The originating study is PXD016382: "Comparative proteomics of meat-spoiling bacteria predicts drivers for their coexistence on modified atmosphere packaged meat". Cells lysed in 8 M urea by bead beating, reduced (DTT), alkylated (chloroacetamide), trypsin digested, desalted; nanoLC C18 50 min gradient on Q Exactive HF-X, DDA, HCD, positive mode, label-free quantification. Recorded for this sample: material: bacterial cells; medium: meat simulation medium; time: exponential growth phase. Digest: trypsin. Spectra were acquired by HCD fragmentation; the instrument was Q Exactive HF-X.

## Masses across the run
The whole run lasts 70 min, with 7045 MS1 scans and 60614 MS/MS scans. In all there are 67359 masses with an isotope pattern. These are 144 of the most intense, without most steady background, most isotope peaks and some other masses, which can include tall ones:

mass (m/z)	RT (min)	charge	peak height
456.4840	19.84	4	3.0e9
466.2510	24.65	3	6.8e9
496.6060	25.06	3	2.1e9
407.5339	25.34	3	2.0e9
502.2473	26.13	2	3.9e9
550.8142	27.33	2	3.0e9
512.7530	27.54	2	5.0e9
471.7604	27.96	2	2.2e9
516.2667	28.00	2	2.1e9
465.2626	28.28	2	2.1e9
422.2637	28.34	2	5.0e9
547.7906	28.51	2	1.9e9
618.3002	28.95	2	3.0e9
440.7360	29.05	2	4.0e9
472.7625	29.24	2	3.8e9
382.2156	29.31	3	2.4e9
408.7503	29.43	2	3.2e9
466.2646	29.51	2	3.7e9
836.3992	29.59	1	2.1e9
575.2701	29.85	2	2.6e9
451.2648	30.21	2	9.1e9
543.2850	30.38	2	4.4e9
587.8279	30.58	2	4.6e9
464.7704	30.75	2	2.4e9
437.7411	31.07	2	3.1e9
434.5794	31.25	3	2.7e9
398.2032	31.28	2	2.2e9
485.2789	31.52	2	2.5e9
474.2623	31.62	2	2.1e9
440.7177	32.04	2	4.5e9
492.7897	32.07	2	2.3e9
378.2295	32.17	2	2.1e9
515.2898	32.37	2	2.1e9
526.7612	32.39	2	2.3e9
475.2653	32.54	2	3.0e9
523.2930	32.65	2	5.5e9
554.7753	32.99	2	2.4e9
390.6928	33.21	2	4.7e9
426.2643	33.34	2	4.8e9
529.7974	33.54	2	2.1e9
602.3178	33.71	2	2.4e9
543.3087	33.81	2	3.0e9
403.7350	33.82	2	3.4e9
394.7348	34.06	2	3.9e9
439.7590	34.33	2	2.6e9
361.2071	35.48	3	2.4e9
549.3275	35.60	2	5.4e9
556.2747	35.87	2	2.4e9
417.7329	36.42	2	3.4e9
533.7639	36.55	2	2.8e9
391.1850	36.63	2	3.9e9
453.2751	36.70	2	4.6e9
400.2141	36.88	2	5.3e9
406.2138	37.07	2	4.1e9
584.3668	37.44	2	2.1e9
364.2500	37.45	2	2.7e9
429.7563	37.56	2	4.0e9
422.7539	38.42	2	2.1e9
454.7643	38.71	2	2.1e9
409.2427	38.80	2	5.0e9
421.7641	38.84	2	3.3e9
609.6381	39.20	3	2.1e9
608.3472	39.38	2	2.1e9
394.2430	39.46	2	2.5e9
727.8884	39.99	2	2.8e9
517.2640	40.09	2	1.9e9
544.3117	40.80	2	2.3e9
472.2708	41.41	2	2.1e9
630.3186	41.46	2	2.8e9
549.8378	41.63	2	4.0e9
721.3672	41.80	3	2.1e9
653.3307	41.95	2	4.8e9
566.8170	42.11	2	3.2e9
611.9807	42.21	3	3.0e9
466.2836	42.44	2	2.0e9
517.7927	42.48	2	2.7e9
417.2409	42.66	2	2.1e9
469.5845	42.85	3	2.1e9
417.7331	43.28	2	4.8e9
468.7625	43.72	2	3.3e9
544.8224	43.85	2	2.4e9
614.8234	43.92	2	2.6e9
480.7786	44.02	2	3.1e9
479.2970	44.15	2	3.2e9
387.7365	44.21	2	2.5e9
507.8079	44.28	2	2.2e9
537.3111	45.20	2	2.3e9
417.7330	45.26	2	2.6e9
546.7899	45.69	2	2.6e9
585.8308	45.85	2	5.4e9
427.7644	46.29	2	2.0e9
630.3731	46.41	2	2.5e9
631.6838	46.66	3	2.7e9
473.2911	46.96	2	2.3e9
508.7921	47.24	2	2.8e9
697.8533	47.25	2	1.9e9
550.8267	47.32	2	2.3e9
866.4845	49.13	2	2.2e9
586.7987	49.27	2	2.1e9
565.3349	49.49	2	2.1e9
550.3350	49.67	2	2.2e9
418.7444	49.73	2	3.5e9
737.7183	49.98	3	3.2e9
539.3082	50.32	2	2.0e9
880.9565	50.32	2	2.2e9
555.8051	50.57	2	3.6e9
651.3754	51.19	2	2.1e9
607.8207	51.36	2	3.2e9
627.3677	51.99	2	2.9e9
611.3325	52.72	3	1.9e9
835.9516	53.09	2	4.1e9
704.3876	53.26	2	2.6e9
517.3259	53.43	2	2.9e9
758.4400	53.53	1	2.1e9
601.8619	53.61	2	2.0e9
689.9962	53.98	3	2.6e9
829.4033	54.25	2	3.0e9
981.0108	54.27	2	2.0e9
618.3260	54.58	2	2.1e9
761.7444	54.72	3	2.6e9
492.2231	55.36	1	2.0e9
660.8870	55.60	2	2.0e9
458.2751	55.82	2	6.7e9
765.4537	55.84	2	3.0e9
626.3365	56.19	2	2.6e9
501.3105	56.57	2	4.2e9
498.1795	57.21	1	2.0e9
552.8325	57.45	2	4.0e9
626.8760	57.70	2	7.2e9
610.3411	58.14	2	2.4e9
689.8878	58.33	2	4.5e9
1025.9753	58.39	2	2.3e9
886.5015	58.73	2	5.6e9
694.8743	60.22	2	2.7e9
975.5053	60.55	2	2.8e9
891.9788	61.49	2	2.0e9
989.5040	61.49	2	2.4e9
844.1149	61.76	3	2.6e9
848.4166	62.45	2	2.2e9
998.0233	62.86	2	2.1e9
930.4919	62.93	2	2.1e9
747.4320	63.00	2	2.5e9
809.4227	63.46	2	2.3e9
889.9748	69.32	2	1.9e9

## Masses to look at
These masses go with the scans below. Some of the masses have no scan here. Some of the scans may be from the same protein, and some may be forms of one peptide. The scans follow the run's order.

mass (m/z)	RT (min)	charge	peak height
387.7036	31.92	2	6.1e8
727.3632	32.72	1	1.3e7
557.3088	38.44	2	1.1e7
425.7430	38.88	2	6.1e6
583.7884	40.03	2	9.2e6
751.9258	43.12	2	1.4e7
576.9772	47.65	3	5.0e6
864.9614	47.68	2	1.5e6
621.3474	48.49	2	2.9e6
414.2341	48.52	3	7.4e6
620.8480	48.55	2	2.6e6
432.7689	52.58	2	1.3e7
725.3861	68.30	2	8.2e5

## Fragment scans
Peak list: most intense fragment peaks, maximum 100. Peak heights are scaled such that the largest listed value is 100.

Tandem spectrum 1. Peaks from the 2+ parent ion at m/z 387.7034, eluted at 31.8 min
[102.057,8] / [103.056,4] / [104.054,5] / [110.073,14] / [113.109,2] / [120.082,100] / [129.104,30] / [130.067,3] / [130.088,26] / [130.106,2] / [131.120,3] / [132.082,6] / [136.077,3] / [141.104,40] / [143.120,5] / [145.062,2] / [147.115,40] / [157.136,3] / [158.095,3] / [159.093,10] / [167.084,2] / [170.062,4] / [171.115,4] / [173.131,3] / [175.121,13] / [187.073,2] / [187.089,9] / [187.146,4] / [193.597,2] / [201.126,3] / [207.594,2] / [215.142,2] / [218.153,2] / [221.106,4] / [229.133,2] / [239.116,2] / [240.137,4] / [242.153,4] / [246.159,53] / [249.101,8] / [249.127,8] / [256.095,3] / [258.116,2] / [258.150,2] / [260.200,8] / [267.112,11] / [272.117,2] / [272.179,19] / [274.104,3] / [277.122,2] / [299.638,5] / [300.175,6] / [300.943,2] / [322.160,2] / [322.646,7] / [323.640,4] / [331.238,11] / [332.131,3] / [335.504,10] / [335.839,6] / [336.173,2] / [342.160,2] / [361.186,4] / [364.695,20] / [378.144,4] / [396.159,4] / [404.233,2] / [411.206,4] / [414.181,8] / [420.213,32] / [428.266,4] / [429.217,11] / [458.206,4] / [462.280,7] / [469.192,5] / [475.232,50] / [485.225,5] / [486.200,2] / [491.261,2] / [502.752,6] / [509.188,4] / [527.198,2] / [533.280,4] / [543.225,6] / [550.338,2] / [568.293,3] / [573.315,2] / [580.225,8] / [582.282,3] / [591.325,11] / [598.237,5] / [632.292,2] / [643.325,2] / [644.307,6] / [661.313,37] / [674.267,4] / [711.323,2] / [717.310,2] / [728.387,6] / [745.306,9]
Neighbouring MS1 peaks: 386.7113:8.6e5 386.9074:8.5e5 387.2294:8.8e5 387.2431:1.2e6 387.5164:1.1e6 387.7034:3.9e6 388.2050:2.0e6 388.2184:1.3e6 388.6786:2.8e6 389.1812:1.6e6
Call: unknown

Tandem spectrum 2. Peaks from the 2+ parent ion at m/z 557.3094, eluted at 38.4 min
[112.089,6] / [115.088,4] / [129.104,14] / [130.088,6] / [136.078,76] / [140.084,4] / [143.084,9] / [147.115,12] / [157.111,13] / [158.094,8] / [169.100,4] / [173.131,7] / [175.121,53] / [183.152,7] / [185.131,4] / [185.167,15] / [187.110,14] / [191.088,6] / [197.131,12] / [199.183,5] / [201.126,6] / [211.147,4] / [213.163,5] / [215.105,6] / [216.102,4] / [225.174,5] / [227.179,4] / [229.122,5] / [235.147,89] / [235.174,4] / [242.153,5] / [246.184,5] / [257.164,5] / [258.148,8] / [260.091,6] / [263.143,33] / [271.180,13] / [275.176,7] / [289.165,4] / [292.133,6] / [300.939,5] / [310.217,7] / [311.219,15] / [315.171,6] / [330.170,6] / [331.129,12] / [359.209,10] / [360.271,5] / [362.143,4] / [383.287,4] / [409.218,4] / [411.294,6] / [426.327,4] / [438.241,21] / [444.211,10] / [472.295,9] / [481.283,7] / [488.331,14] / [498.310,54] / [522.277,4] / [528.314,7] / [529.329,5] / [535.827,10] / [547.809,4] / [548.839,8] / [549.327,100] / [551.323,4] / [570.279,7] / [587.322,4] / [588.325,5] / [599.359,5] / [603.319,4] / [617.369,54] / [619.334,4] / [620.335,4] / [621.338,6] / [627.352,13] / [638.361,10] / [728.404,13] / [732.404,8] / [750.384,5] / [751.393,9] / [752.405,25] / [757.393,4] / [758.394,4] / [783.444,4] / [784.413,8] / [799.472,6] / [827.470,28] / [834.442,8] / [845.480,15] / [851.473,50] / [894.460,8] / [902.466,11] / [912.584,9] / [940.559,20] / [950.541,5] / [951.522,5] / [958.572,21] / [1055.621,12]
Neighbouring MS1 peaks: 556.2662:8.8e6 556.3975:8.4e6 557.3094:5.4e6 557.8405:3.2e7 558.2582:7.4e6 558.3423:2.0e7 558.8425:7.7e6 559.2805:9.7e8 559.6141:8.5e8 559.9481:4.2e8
Call: YVVNSIYQK (confidence 99%)
Identified fragments:
| m/z | ion |
|---|---|
| 147.12 | y1 |
| 275.18 | y2 |
| 438.24 | y3 |
| 551.32 | y4 |
| 638.36 | y5 |
| 752.41 | y6 |
| 851.47 | y7 |
| 950.54 | y8 |
| 263.14 | b2 |
| 129.10 | y1-H2O |
| 130.09 | y1-NH3 |
| 257.16 | y2-H2O |
| 258.15 | y2-NH3 |
| 621.34 | y5-NH3 |
| 834.44 | y7-NH3 |
| 235.15 | a2 |
| 315.17 | internal NSI |
| 136.08 | immonium Y |
Likely co-fragmented peptide: SDGATLYMTR, 2+, precursor 557.77. Ions: y1 175.12, b3 260.09, b4 331.13, y4 570.28, y6 784.41

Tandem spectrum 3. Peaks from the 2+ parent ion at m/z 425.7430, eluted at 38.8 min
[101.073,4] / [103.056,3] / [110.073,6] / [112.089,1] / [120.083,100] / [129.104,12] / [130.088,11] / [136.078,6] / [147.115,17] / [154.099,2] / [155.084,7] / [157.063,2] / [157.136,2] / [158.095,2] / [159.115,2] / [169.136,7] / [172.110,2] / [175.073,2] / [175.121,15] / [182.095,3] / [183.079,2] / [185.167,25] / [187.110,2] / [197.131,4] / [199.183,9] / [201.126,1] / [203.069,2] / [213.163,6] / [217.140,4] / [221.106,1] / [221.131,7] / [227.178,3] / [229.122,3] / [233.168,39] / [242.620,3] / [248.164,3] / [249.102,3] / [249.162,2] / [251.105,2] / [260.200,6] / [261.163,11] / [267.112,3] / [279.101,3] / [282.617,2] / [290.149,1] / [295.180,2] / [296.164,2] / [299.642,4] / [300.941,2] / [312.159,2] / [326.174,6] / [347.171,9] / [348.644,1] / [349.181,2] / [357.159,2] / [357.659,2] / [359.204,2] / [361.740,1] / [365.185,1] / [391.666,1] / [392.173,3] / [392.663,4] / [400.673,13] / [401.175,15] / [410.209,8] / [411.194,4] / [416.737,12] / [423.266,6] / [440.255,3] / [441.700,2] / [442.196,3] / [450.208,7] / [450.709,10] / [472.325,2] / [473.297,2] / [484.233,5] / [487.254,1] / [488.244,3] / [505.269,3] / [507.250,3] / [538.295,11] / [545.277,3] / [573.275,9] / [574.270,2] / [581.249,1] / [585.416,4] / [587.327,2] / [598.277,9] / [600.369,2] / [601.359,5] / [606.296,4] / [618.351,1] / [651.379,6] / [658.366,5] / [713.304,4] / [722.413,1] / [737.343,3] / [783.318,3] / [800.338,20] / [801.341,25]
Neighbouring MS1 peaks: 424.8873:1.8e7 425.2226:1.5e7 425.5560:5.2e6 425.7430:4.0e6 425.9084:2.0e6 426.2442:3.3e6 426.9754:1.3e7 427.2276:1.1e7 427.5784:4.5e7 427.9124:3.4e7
Call: QALDYIK (confidence 99%)
Identified fragments:
| m/z | ion |
|---|---|
| 147.12 | y1 |
| 260.20 | y2 |
| 423.27 | y3 |
| 538.30 | y4 |
| 651.38 | y5 |
| 722.41 | y6 |
| 129.10 | y1-H2O |
| 130.09 | y1-NH3 |
| 182.10 | b2-H2O |
| 183.08 | b2-NH3 |
| 295.18 | b3-H2O |
| 296.16 | b3-NH3 |
| 410.21 | b4-H2O |
| 411.19 | b4-NH3 |
| 573.28 | b5-H2O |
| 101.07 | a1 |
| 172.11 | a2 |
| 416.74 | precursor-H2O(2+) |
| 136.08 | immonium Y |
Likely co-fragmented peptide: FLIVSDNHGDR, 3+, precursor 424.89. Ions: y1 175.12, b2 261.16, y2 290.15, y3 347.17, y4 484.23, y5 598.28, y6 713.30, y7 800.34

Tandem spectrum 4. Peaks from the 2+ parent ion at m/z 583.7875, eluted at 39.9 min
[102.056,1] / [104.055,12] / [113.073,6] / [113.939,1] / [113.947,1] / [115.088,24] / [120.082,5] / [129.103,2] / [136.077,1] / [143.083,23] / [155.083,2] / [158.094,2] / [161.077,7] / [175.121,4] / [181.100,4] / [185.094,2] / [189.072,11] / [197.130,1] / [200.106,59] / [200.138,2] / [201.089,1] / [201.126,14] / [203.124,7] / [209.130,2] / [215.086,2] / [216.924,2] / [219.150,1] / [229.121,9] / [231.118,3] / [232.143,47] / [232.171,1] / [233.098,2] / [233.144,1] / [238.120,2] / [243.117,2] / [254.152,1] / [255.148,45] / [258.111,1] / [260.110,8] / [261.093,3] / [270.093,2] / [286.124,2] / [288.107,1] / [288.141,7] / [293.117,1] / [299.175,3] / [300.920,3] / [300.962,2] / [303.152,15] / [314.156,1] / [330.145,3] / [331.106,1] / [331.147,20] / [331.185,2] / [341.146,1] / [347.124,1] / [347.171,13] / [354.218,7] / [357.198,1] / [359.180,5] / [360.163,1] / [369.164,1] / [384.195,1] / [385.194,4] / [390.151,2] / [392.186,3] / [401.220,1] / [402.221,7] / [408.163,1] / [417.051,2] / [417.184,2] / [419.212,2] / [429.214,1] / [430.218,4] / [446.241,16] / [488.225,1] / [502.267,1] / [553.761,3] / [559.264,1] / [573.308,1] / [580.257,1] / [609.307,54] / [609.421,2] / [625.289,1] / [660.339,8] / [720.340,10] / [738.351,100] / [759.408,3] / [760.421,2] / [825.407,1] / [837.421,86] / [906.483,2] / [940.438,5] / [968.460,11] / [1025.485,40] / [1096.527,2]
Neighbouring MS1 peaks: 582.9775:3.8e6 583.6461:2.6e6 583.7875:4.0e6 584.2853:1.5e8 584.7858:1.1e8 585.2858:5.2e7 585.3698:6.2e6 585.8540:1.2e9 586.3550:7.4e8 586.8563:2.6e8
Call: EMFVSATPER (confidence 90%)
Identified fragments:
| m/z | ion |
|---|---|
| 175.12 | y1 |
| 401.22 | y3 |
| 502.27 | y4 |
| 573.31 | y5 |
| 660.34 | y6 |
| 759.41 | y7 |
| 906.48 | y8 |
| 261.09 | b2 |
| 408.16 | b3 |
| 158.09 | y1-NH3 |
| 384.20 | y3-NH3 |
| 390.15 | b3-H2O |
| 102.06 | a1 |
| 233.10 | a2 |
| 104.06 | immonium M |
| 120.08 | immonium F |
Likely co-fragmented peptide: AAGMVEYVDGR, 2+, precursor 584.29. Ions: b2 143.08, b3 200.11, y2 232.14, b4 331.15, y3 347.17, b5 430.22, y4 446.24, b6 559.26, y5 609.31, y6 738.35, y7 837.42, y8 968.46, y9 1025.49, y10 1096.53

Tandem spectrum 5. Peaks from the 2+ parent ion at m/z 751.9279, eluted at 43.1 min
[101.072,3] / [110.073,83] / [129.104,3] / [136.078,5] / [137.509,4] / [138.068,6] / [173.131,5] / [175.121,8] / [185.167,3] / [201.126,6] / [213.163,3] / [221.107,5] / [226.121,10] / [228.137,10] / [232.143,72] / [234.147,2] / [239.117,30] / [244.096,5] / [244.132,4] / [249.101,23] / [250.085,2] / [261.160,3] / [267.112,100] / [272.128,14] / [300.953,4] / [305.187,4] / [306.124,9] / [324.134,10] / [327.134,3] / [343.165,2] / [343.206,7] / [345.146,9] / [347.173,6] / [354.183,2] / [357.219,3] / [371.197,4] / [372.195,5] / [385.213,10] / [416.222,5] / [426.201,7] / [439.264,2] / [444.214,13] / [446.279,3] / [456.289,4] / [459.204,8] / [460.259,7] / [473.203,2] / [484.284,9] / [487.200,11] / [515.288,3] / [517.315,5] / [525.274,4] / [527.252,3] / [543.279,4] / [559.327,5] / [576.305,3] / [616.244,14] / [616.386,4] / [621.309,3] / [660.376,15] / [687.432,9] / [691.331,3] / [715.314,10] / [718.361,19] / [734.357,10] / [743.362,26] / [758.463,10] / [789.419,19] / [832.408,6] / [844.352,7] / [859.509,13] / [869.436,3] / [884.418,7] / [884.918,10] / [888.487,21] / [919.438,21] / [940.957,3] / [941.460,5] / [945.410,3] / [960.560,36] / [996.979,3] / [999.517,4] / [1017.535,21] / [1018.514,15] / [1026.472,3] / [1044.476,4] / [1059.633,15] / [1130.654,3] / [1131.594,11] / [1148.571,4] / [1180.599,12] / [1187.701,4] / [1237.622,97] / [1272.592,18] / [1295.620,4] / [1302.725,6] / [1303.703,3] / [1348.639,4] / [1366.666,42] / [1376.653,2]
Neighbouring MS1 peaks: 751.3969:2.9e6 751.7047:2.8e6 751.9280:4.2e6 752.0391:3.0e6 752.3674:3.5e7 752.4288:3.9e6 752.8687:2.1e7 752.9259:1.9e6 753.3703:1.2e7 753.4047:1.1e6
Call: VTDGAVTTAAVAGTIR (confidence 90%)
Identified fragments:
| m/z | ion |
|---|---|
| 175.12 | y1 |
| 446.28 | y4 |
| 517.32 | y5 |
| 616.39 | y6 |
| 687.43 | y7 |
| 758.46 | y8 |
| 859.51 | y9 |
| 960.56 | y10 |
| 1059.63 | y11 |
| 1130.65 | y12 |
| 1187.70 | y13 |
| 1302.73 | y14 |
| 201.13 | b2 |
| 444.21 | b5 |
| 543.28 | b6 |
| 426.20 | b5-H2O |
| 525.27 | b6-H2O |
| 173.13 | a2 |
| 416.22 | a5 |
| 515.29 | a6 |

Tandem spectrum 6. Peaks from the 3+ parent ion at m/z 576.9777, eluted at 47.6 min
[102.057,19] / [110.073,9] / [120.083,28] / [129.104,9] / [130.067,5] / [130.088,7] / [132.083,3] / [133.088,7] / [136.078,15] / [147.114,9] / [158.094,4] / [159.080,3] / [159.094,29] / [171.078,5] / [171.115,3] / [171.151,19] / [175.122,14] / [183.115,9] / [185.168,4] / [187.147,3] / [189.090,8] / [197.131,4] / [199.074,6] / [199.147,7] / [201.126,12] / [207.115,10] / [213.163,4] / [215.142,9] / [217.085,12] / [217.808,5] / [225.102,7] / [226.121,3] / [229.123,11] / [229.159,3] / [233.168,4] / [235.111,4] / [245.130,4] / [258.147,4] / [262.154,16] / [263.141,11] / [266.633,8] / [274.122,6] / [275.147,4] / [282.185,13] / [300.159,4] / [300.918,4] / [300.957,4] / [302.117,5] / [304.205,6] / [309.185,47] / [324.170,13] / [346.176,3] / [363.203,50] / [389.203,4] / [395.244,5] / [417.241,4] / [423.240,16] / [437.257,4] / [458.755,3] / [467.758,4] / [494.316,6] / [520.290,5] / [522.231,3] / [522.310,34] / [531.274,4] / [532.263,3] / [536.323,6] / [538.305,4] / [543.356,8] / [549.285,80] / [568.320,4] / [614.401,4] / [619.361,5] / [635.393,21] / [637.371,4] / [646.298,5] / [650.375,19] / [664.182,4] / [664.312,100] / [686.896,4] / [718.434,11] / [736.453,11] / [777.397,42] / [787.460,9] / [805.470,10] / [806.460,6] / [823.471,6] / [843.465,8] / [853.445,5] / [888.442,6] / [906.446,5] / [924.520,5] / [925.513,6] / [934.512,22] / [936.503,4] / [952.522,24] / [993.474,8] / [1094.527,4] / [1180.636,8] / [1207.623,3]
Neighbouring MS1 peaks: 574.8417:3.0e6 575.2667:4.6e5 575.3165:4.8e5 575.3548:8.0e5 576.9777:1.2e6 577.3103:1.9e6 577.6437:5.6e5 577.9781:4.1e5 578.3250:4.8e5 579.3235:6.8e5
Call: VVSHVITSELDWTSR (confidence 99%)
Identified fragments:
| m/z | ion |
|---|---|
| 175.12 | y1 |
| 262.15 | y2 |
| 363.20 | y3 |
| 549.29 | y4 |
| 275.15 | y4(2+) |
| 664.31 | y5 |
| 777.40 | y6 |
| 389.20 | y6(2+) |
| 906.45 | y7 |
| 993.47 | y8 |
| 1094.53 | y9 |
| 199.15 | b2 |
| 423.24 | b4 |
| 522.31 | b5 |
| 635.39 | b6 |
| 823.47 | b8 |
| 952.52 | b9 |
| 1180.64 | b11 |
| 158.09 | y1-NH3 |
| 245.13 | y2-NH3 |
| 346.18 | y3-NH3 |
| 531.27 | y4-H2O |
| 532.26 | y4-NH3 |
| 266.63 | y4-NH3(2+) |
| 646.30 | y5-H2O |
| 718.43 | b7-H2O |
| 805.47 | b8-H2O |
| 934.51 | b9-H2O |
| 467.76 | b9-H2O(2+) |
| 171.15 | a2 |
| 395.24 | a4 |
| 494.32 | a5 |
| 924.52 | a9 |
| 171.08 | internal TS-H2O |
| 185.17 | internal VI-CO |
| 187.15 | internal IT-CO |
| 189.09 | internal TS |
| 197.13 | internal IT-H2O |
| 199.07 | internal SE-H2O |
| 201.13 | internal LD-CO |
| 213.16 | internal VI |
| 215.14 | internal IT |
| 217.09 | internal SE |
| 225.10 | internal SH |
| 229.12 | internal LD |
| 274.12 | internal DW-CO |
| 302.12 | internal DW |
| 324.17 | internal VSH |
| 437.26 | internal SHVI |
| 102.06 | immonium E |
| 110.07 | immonium H |
| 159.09 | immonium W |

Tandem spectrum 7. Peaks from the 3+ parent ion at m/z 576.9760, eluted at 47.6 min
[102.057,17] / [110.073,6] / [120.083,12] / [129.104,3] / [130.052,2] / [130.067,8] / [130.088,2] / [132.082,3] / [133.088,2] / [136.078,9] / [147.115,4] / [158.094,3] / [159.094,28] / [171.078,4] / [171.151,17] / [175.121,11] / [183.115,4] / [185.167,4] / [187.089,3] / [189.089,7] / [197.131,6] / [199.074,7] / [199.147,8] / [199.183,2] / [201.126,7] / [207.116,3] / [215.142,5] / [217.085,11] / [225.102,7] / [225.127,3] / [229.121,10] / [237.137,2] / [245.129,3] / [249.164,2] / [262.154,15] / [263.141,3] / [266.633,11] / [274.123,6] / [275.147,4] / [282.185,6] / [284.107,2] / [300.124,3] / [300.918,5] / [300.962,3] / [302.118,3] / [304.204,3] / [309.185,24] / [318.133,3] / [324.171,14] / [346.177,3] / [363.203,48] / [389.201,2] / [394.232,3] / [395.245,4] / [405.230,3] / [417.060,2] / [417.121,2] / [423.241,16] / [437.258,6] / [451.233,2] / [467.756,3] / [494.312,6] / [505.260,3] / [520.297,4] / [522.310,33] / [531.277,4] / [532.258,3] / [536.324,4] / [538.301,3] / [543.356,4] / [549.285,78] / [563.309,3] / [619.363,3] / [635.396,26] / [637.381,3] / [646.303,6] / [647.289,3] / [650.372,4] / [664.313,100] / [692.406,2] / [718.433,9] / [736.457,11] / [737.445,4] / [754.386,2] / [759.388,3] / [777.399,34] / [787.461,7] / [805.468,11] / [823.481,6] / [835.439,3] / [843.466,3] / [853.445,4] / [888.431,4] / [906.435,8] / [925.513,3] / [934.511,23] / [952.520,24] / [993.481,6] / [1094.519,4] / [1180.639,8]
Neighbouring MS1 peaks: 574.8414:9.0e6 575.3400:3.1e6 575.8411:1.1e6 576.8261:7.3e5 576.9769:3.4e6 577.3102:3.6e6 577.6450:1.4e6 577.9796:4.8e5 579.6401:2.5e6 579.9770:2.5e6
Same precursor as scan 6 and at about the same time. Shared peaks include scan 6's y4, y4(2+), y5, y6, y6(2+), y7, y8 and y9.
Call: VVSHVITSELDWTSR (confidence 99%)
Identified fragments:
| m/z | ion |
|---|---|
| 175.12 | y1 |
| 262.15 | y2 |
| 363.20 | y3 |
| 549.29 | y4 |
| 275.15 | y4(2+) |
| 664.31 | y5 |
| 777.40 | y6 |
| 389.20 | y6(2+) |
| 906.44 | y7 |
| 993.48 | y8 |
| 1094.52 | y9 |
| 199.15 | b2 |
| 423.24 | b4 |
| 522.31 | b5 |
| 635.40 | b6 |
| 823.48 | b8 |
| 952.52 | b9 |
| 1180.64 | b11 |
| 158.09 | y1-NH3 |
| 245.13 | y2-NH3 |
| 346.18 | y3-NH3 |
| 531.28 | y4-H2O |
| 532.26 | y4-NH3 |
| 266.63 | y4-NH3(2+) |
| 646.30 | y5-H2O |
| 647.29 | y5-NH3 |
| 759.39 | y6-H2O |
| 888.43 | y7-H2O |
| 405.23 | b4-H2O |
| 718.43 | b7-H2O |
| 805.47 | b8-H2O |
| 934.51 | b9-H2O |
| 467.76 | b9-H2O(2+) |
| 171.15 | a2 |
| 395.25 | a4 |
| 494.31 | a5 |
| 171.08 | internal TS-H2O |
| 189.09 | internal TS |
| 197.13 | internal IT-H2O |
| 199.07 | internal SE-H2O |
| 201.13 | internal LD-CO |
| 215.14 | internal IT |
| 217.09 | internal SE |
| 225.10 | internal SH |
| 229.12 | internal LD |
| 237.14 | internal HV |
| 274.12 | internal DW-CO |
| 300.12 | internal TSE-H2O |
| 302.12 | internal DW |
| 318.13 | internal TSE |
| 324.17 | internal VSH |
| 437.26 | internal SHVI |
| 102.06 | immonium E |
| 110.07 | immonium H |
| 159.09 | immonium W |

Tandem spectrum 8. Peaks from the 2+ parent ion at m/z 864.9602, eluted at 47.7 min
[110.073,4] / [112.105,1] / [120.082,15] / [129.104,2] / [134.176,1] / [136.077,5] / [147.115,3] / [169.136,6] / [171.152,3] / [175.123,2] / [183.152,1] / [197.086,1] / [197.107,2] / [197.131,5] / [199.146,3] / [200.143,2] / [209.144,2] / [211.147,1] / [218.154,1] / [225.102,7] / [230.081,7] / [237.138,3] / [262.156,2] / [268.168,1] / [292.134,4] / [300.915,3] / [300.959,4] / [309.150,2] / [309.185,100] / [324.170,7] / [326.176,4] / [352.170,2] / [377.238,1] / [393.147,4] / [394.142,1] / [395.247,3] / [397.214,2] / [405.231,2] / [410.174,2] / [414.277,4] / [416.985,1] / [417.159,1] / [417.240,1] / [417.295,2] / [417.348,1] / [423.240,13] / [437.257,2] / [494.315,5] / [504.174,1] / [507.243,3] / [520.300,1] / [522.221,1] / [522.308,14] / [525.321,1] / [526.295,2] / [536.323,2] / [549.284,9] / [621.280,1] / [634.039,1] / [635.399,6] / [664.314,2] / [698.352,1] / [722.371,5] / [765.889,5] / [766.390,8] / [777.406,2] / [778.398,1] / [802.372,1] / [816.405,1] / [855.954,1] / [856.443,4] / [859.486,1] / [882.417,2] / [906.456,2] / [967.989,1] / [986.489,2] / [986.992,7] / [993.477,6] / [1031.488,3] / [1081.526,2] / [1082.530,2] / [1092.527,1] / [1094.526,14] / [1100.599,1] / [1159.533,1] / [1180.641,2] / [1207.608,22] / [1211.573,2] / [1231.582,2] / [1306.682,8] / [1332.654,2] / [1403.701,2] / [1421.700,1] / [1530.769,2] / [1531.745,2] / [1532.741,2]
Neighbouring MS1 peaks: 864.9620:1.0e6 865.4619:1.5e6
Same neutral mass as scan 7, at another charge and at about the same time. Recurring here: scan 7's b11, y1, y2, y4, y5, y6, y8 and y9.
Call: VVSHVITSELDWTSR (confidence 99%)
Identified fragments:
| m/z | ion |
|---|---|
| 175.12 | y1 |
| 262.16 | y2 |
| 549.28 | y4 |
| 664.31 | y5 |
| 777.41 | y6 |
| 993.48 | y8 |
| 1094.53 | y9 |
| 1207.61 | y10 |
| 1306.68 | y11 |
| 722.37 | y12(2+) |
| 1530.77 | y13 |
| 765.89 | y13(2+) |
| 199.15 | b2 |
| 423.24 | b4 |
| 522.31 | b5 |
| 635.40 | b6 |
| 1180.64 | b11 |
| 268.17 | b3-H2O |
| 405.23 | b4-H2O |
| 171.15 | a2 |
| 395.25 | a4 |
| 494.32 | a5 |
| 855.95 | precursor-H2O(2+) |
| 856.44 | precursor-NH3(2+) |
| 324.17 | internal VSH |
| 437.26 | internal SHVI |
| 110.07 | immonium H |
| 766.39 | y13(2+) 13C |

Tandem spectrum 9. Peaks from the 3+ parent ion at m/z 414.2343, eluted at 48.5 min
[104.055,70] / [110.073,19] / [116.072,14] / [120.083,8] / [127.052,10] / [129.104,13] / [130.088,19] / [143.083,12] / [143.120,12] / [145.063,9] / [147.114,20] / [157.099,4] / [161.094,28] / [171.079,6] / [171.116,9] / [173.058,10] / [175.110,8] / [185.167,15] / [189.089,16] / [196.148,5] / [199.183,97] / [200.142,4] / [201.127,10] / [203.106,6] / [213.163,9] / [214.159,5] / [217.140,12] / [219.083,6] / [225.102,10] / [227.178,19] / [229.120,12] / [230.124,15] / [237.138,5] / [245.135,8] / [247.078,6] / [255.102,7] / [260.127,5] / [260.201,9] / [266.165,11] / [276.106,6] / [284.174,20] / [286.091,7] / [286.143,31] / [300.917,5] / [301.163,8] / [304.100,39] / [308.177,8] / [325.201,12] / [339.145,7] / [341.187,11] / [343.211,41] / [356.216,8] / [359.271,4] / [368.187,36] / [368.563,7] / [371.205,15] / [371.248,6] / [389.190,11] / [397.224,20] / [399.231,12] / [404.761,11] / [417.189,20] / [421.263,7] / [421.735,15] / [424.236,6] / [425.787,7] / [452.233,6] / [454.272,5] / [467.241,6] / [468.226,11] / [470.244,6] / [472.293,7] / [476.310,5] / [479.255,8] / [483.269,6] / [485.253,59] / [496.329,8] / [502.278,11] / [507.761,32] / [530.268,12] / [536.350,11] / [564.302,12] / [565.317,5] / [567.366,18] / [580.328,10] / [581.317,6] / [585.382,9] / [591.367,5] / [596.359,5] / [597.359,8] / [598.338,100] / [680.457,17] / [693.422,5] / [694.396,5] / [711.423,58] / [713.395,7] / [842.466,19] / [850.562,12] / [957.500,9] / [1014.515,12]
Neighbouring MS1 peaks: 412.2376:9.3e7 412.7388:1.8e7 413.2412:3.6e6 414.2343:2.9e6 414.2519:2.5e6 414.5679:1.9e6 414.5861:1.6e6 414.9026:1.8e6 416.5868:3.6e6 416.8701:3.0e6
Call: LLGDMLLNSHK (confidence 99%)
Identified fragments:
| m/z | ion |
|---|---|
| 147.11 | y1 |
| 284.17 | y2 |
| 371.21 | y3 |
| 485.25 | y4 |
| 598.34 | y5 |
| 711.42 | y6 |
| 356.22 | y6(2+) |
| 842.47 | y7 |
| 421.74 | y7(2+) |
| 479.26 | y8(2+) |
| 1014.52 | y9 |
| 507.76 | y9(2+) |
| 564.30 | y10(2+) |
| 227.18 | b2 |
| 399.23 | b4 |
| 530.27 | b5 |
| 129.10 | y1-H2O |
| 130.09 | y1-NH3 |
| 266.17 | y2-H2O |
| 467.24 | y4-H2O |
| 468.23 | y4-NH3 |
| 580.33 | y5-H2O |
| 581.32 | y5-NH3 |
| 694.40 | y6-NH3 |
| 470.24 | y8-H2O(2+) |
| 199.18 | a2 |
| 502.28 | a5 |
| 143.12 | internal LG-CO |
| 145.06 | internal GD-CO |
| 171.12 | internal LG |
| 173.06 | internal GD |
| 217.14 | internal ML-CO |
| 219.08 | internal DM-CO |
| 225.10 | internal SH |
| 245.14 | internal ML |
| 247.08 | internal DM |
| 286.14 | internal LGD |
| 304.10 | internal GDM |
| 339.15 | internal NSH |
| 452.23 | internal LNSH |
| 104.06 | immonium M |
| 110.07 | immonium H |
Likely co-fragmented peptide: TSTTGLLAHVLK, 3+, precursor 414.25. Ions: b2 189.09, y2 260.20, y3 359.27, y4 496.33, y5 567.37, y6 680.46, y8 850.56

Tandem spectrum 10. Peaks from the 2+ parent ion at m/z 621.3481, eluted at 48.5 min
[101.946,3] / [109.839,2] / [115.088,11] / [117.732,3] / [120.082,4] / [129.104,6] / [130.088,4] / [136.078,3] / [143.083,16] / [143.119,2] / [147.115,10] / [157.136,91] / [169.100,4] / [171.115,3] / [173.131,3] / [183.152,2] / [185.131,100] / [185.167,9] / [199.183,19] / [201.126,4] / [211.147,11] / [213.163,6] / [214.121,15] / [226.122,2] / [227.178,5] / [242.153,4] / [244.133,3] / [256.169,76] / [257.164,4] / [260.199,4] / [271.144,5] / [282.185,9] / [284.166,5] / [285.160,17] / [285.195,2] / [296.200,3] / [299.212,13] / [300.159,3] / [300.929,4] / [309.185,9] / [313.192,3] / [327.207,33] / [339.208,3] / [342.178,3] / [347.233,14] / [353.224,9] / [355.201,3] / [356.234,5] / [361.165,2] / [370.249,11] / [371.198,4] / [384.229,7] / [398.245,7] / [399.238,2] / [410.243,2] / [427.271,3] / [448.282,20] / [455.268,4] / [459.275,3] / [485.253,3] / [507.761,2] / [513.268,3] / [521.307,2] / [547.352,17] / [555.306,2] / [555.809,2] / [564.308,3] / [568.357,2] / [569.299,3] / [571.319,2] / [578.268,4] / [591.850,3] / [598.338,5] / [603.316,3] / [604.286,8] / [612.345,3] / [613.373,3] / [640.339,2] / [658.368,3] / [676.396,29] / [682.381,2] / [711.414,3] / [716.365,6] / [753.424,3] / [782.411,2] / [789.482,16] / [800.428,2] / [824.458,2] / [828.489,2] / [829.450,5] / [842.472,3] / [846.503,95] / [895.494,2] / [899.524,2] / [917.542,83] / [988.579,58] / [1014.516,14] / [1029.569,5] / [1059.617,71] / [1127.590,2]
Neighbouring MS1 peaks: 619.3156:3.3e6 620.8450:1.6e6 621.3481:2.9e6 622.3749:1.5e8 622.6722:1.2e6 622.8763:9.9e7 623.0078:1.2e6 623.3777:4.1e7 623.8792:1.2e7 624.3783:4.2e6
Call: LLGDMLLNSHK via the M+1 peak (confidence 90%)
Identified fragments:
| m/z | ion |
|---|---|
| 147.12 | y1 |
| 485.25 | y4 |
| 598.34 | y5 |
| 842.47 | y7 |
| 1014.52 | y9 |
| 507.76 | y9(2+) |
| 564.31 | y10(2+) |
| 227.18 | b2 |
| 129.10 | y1-H2O |
| 130.09 | y1-NH3 |
| 824.46 | y7-H2O |
| 199.18 | a2 |

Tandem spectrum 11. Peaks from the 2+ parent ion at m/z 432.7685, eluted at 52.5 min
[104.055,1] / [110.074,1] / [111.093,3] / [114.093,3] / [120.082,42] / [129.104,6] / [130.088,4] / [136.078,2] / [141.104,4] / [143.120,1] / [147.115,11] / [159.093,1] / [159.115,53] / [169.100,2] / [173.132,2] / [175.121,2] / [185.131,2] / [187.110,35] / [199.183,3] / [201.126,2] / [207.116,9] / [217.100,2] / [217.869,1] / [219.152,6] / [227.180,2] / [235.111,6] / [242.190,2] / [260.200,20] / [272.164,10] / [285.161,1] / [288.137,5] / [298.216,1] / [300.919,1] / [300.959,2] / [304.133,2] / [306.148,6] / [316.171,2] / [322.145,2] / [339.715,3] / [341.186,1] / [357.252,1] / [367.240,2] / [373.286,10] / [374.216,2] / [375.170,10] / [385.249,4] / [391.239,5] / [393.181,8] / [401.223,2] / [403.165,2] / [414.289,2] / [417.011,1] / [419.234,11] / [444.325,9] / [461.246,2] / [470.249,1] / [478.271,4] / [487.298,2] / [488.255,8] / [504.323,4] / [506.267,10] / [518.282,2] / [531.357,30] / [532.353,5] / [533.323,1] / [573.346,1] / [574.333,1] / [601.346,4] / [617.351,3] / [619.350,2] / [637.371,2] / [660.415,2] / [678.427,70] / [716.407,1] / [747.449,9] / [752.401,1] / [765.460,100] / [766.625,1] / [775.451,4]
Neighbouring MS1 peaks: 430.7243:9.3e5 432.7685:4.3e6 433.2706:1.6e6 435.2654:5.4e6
Call: LAYASIVK (confidence 65%)
Identified fragments:
| m/z | ion |
|---|---|
| 147.12 | y1 |
| 185.13 | b2 |
| 419.23 | b4 |
| 506.27 | b5 |
| 619.35 | b6 |
| 129.10 | y1-H2O |
| 130.09 | y1-NH3 |
| 401.22 | b4-H2O |
| 488.26 | b5-H2O |
| 601.35 | b6-H2O |
| 391.24 | a4 |
| 478.27 | a5 |
| 136.08 | immonium Y |

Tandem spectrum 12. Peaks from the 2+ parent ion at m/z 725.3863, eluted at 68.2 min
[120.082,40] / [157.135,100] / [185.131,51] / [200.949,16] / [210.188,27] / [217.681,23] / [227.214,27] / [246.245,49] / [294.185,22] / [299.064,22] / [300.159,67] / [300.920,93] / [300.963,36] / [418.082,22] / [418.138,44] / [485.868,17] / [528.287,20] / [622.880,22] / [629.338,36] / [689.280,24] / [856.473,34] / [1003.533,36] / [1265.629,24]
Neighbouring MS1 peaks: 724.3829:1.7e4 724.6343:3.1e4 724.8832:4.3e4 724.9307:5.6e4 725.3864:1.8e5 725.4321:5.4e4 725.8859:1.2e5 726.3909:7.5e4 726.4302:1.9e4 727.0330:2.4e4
Call: ALDFFNITAYFK (confidence 98%)
Identified fragments:
| m/z | ion |
|---|---|
| 294.19 | y2 |
| 528.29 | y4 |
| 629.34 | y5 |
| 856.47 | y7 |
| 1003.53 | y8 |
| 1265.63 | y10 |
| 185.13 | b2 |
| 300.16 | b3 |
| 157.14 | a2 |
| 120.08 | immonium F |

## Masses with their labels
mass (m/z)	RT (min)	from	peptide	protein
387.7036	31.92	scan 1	no label	-
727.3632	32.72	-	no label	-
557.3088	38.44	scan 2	YVVNSIYQK	isochorismate synthase (A0A9Q3XT26)
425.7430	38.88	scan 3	QALDYIK	isochorismate synthase (A0A9Q3XT26)
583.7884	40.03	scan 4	EMFVSATPER	isochorismate synthase (A0A9Q3XT26)
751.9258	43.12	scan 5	VTDGAVTTAAVAGTIR	isochorismate synthase (A0A9Q3XT26)
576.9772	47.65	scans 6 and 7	VVSHVITSELDWTSR	isochorismate synthase (A0A9Q3XT26)
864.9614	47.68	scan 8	VVSHVITSELDWTSR	isochorismate synthase (A0A9Q3XT26)
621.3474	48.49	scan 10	LLGDMLLNSHK via the M+1 peak	isochorismate synthase (A0A9Q3XT26)
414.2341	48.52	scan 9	LLGDMLLNSHK	isochorismate synthase (A0A9Q3XT26)
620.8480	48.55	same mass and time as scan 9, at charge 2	LLGDMLLNSHK	isochorismate synthase (A0A9Q3XT26)
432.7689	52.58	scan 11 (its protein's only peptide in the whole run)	LAYASIVK (uncertain)	Uncharacterized protein (A0AB35FZ39), if the peptide is right (rests on one peptide)
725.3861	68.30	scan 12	ALDFFNITAYFK	isochorismate synthase (A0A9Q3XT26)

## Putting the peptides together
- Scans 2, 3, 4, 5, 6, 7, 8, 9, 10 and 12: 7 peptides of isochorismate synthase (C122C_1202, A0A9Q3XT26). These scans cover residues 20-31, 119-133, 189-198, 202-217, 227-237, 244-252 and 311-317 of its 397 residues.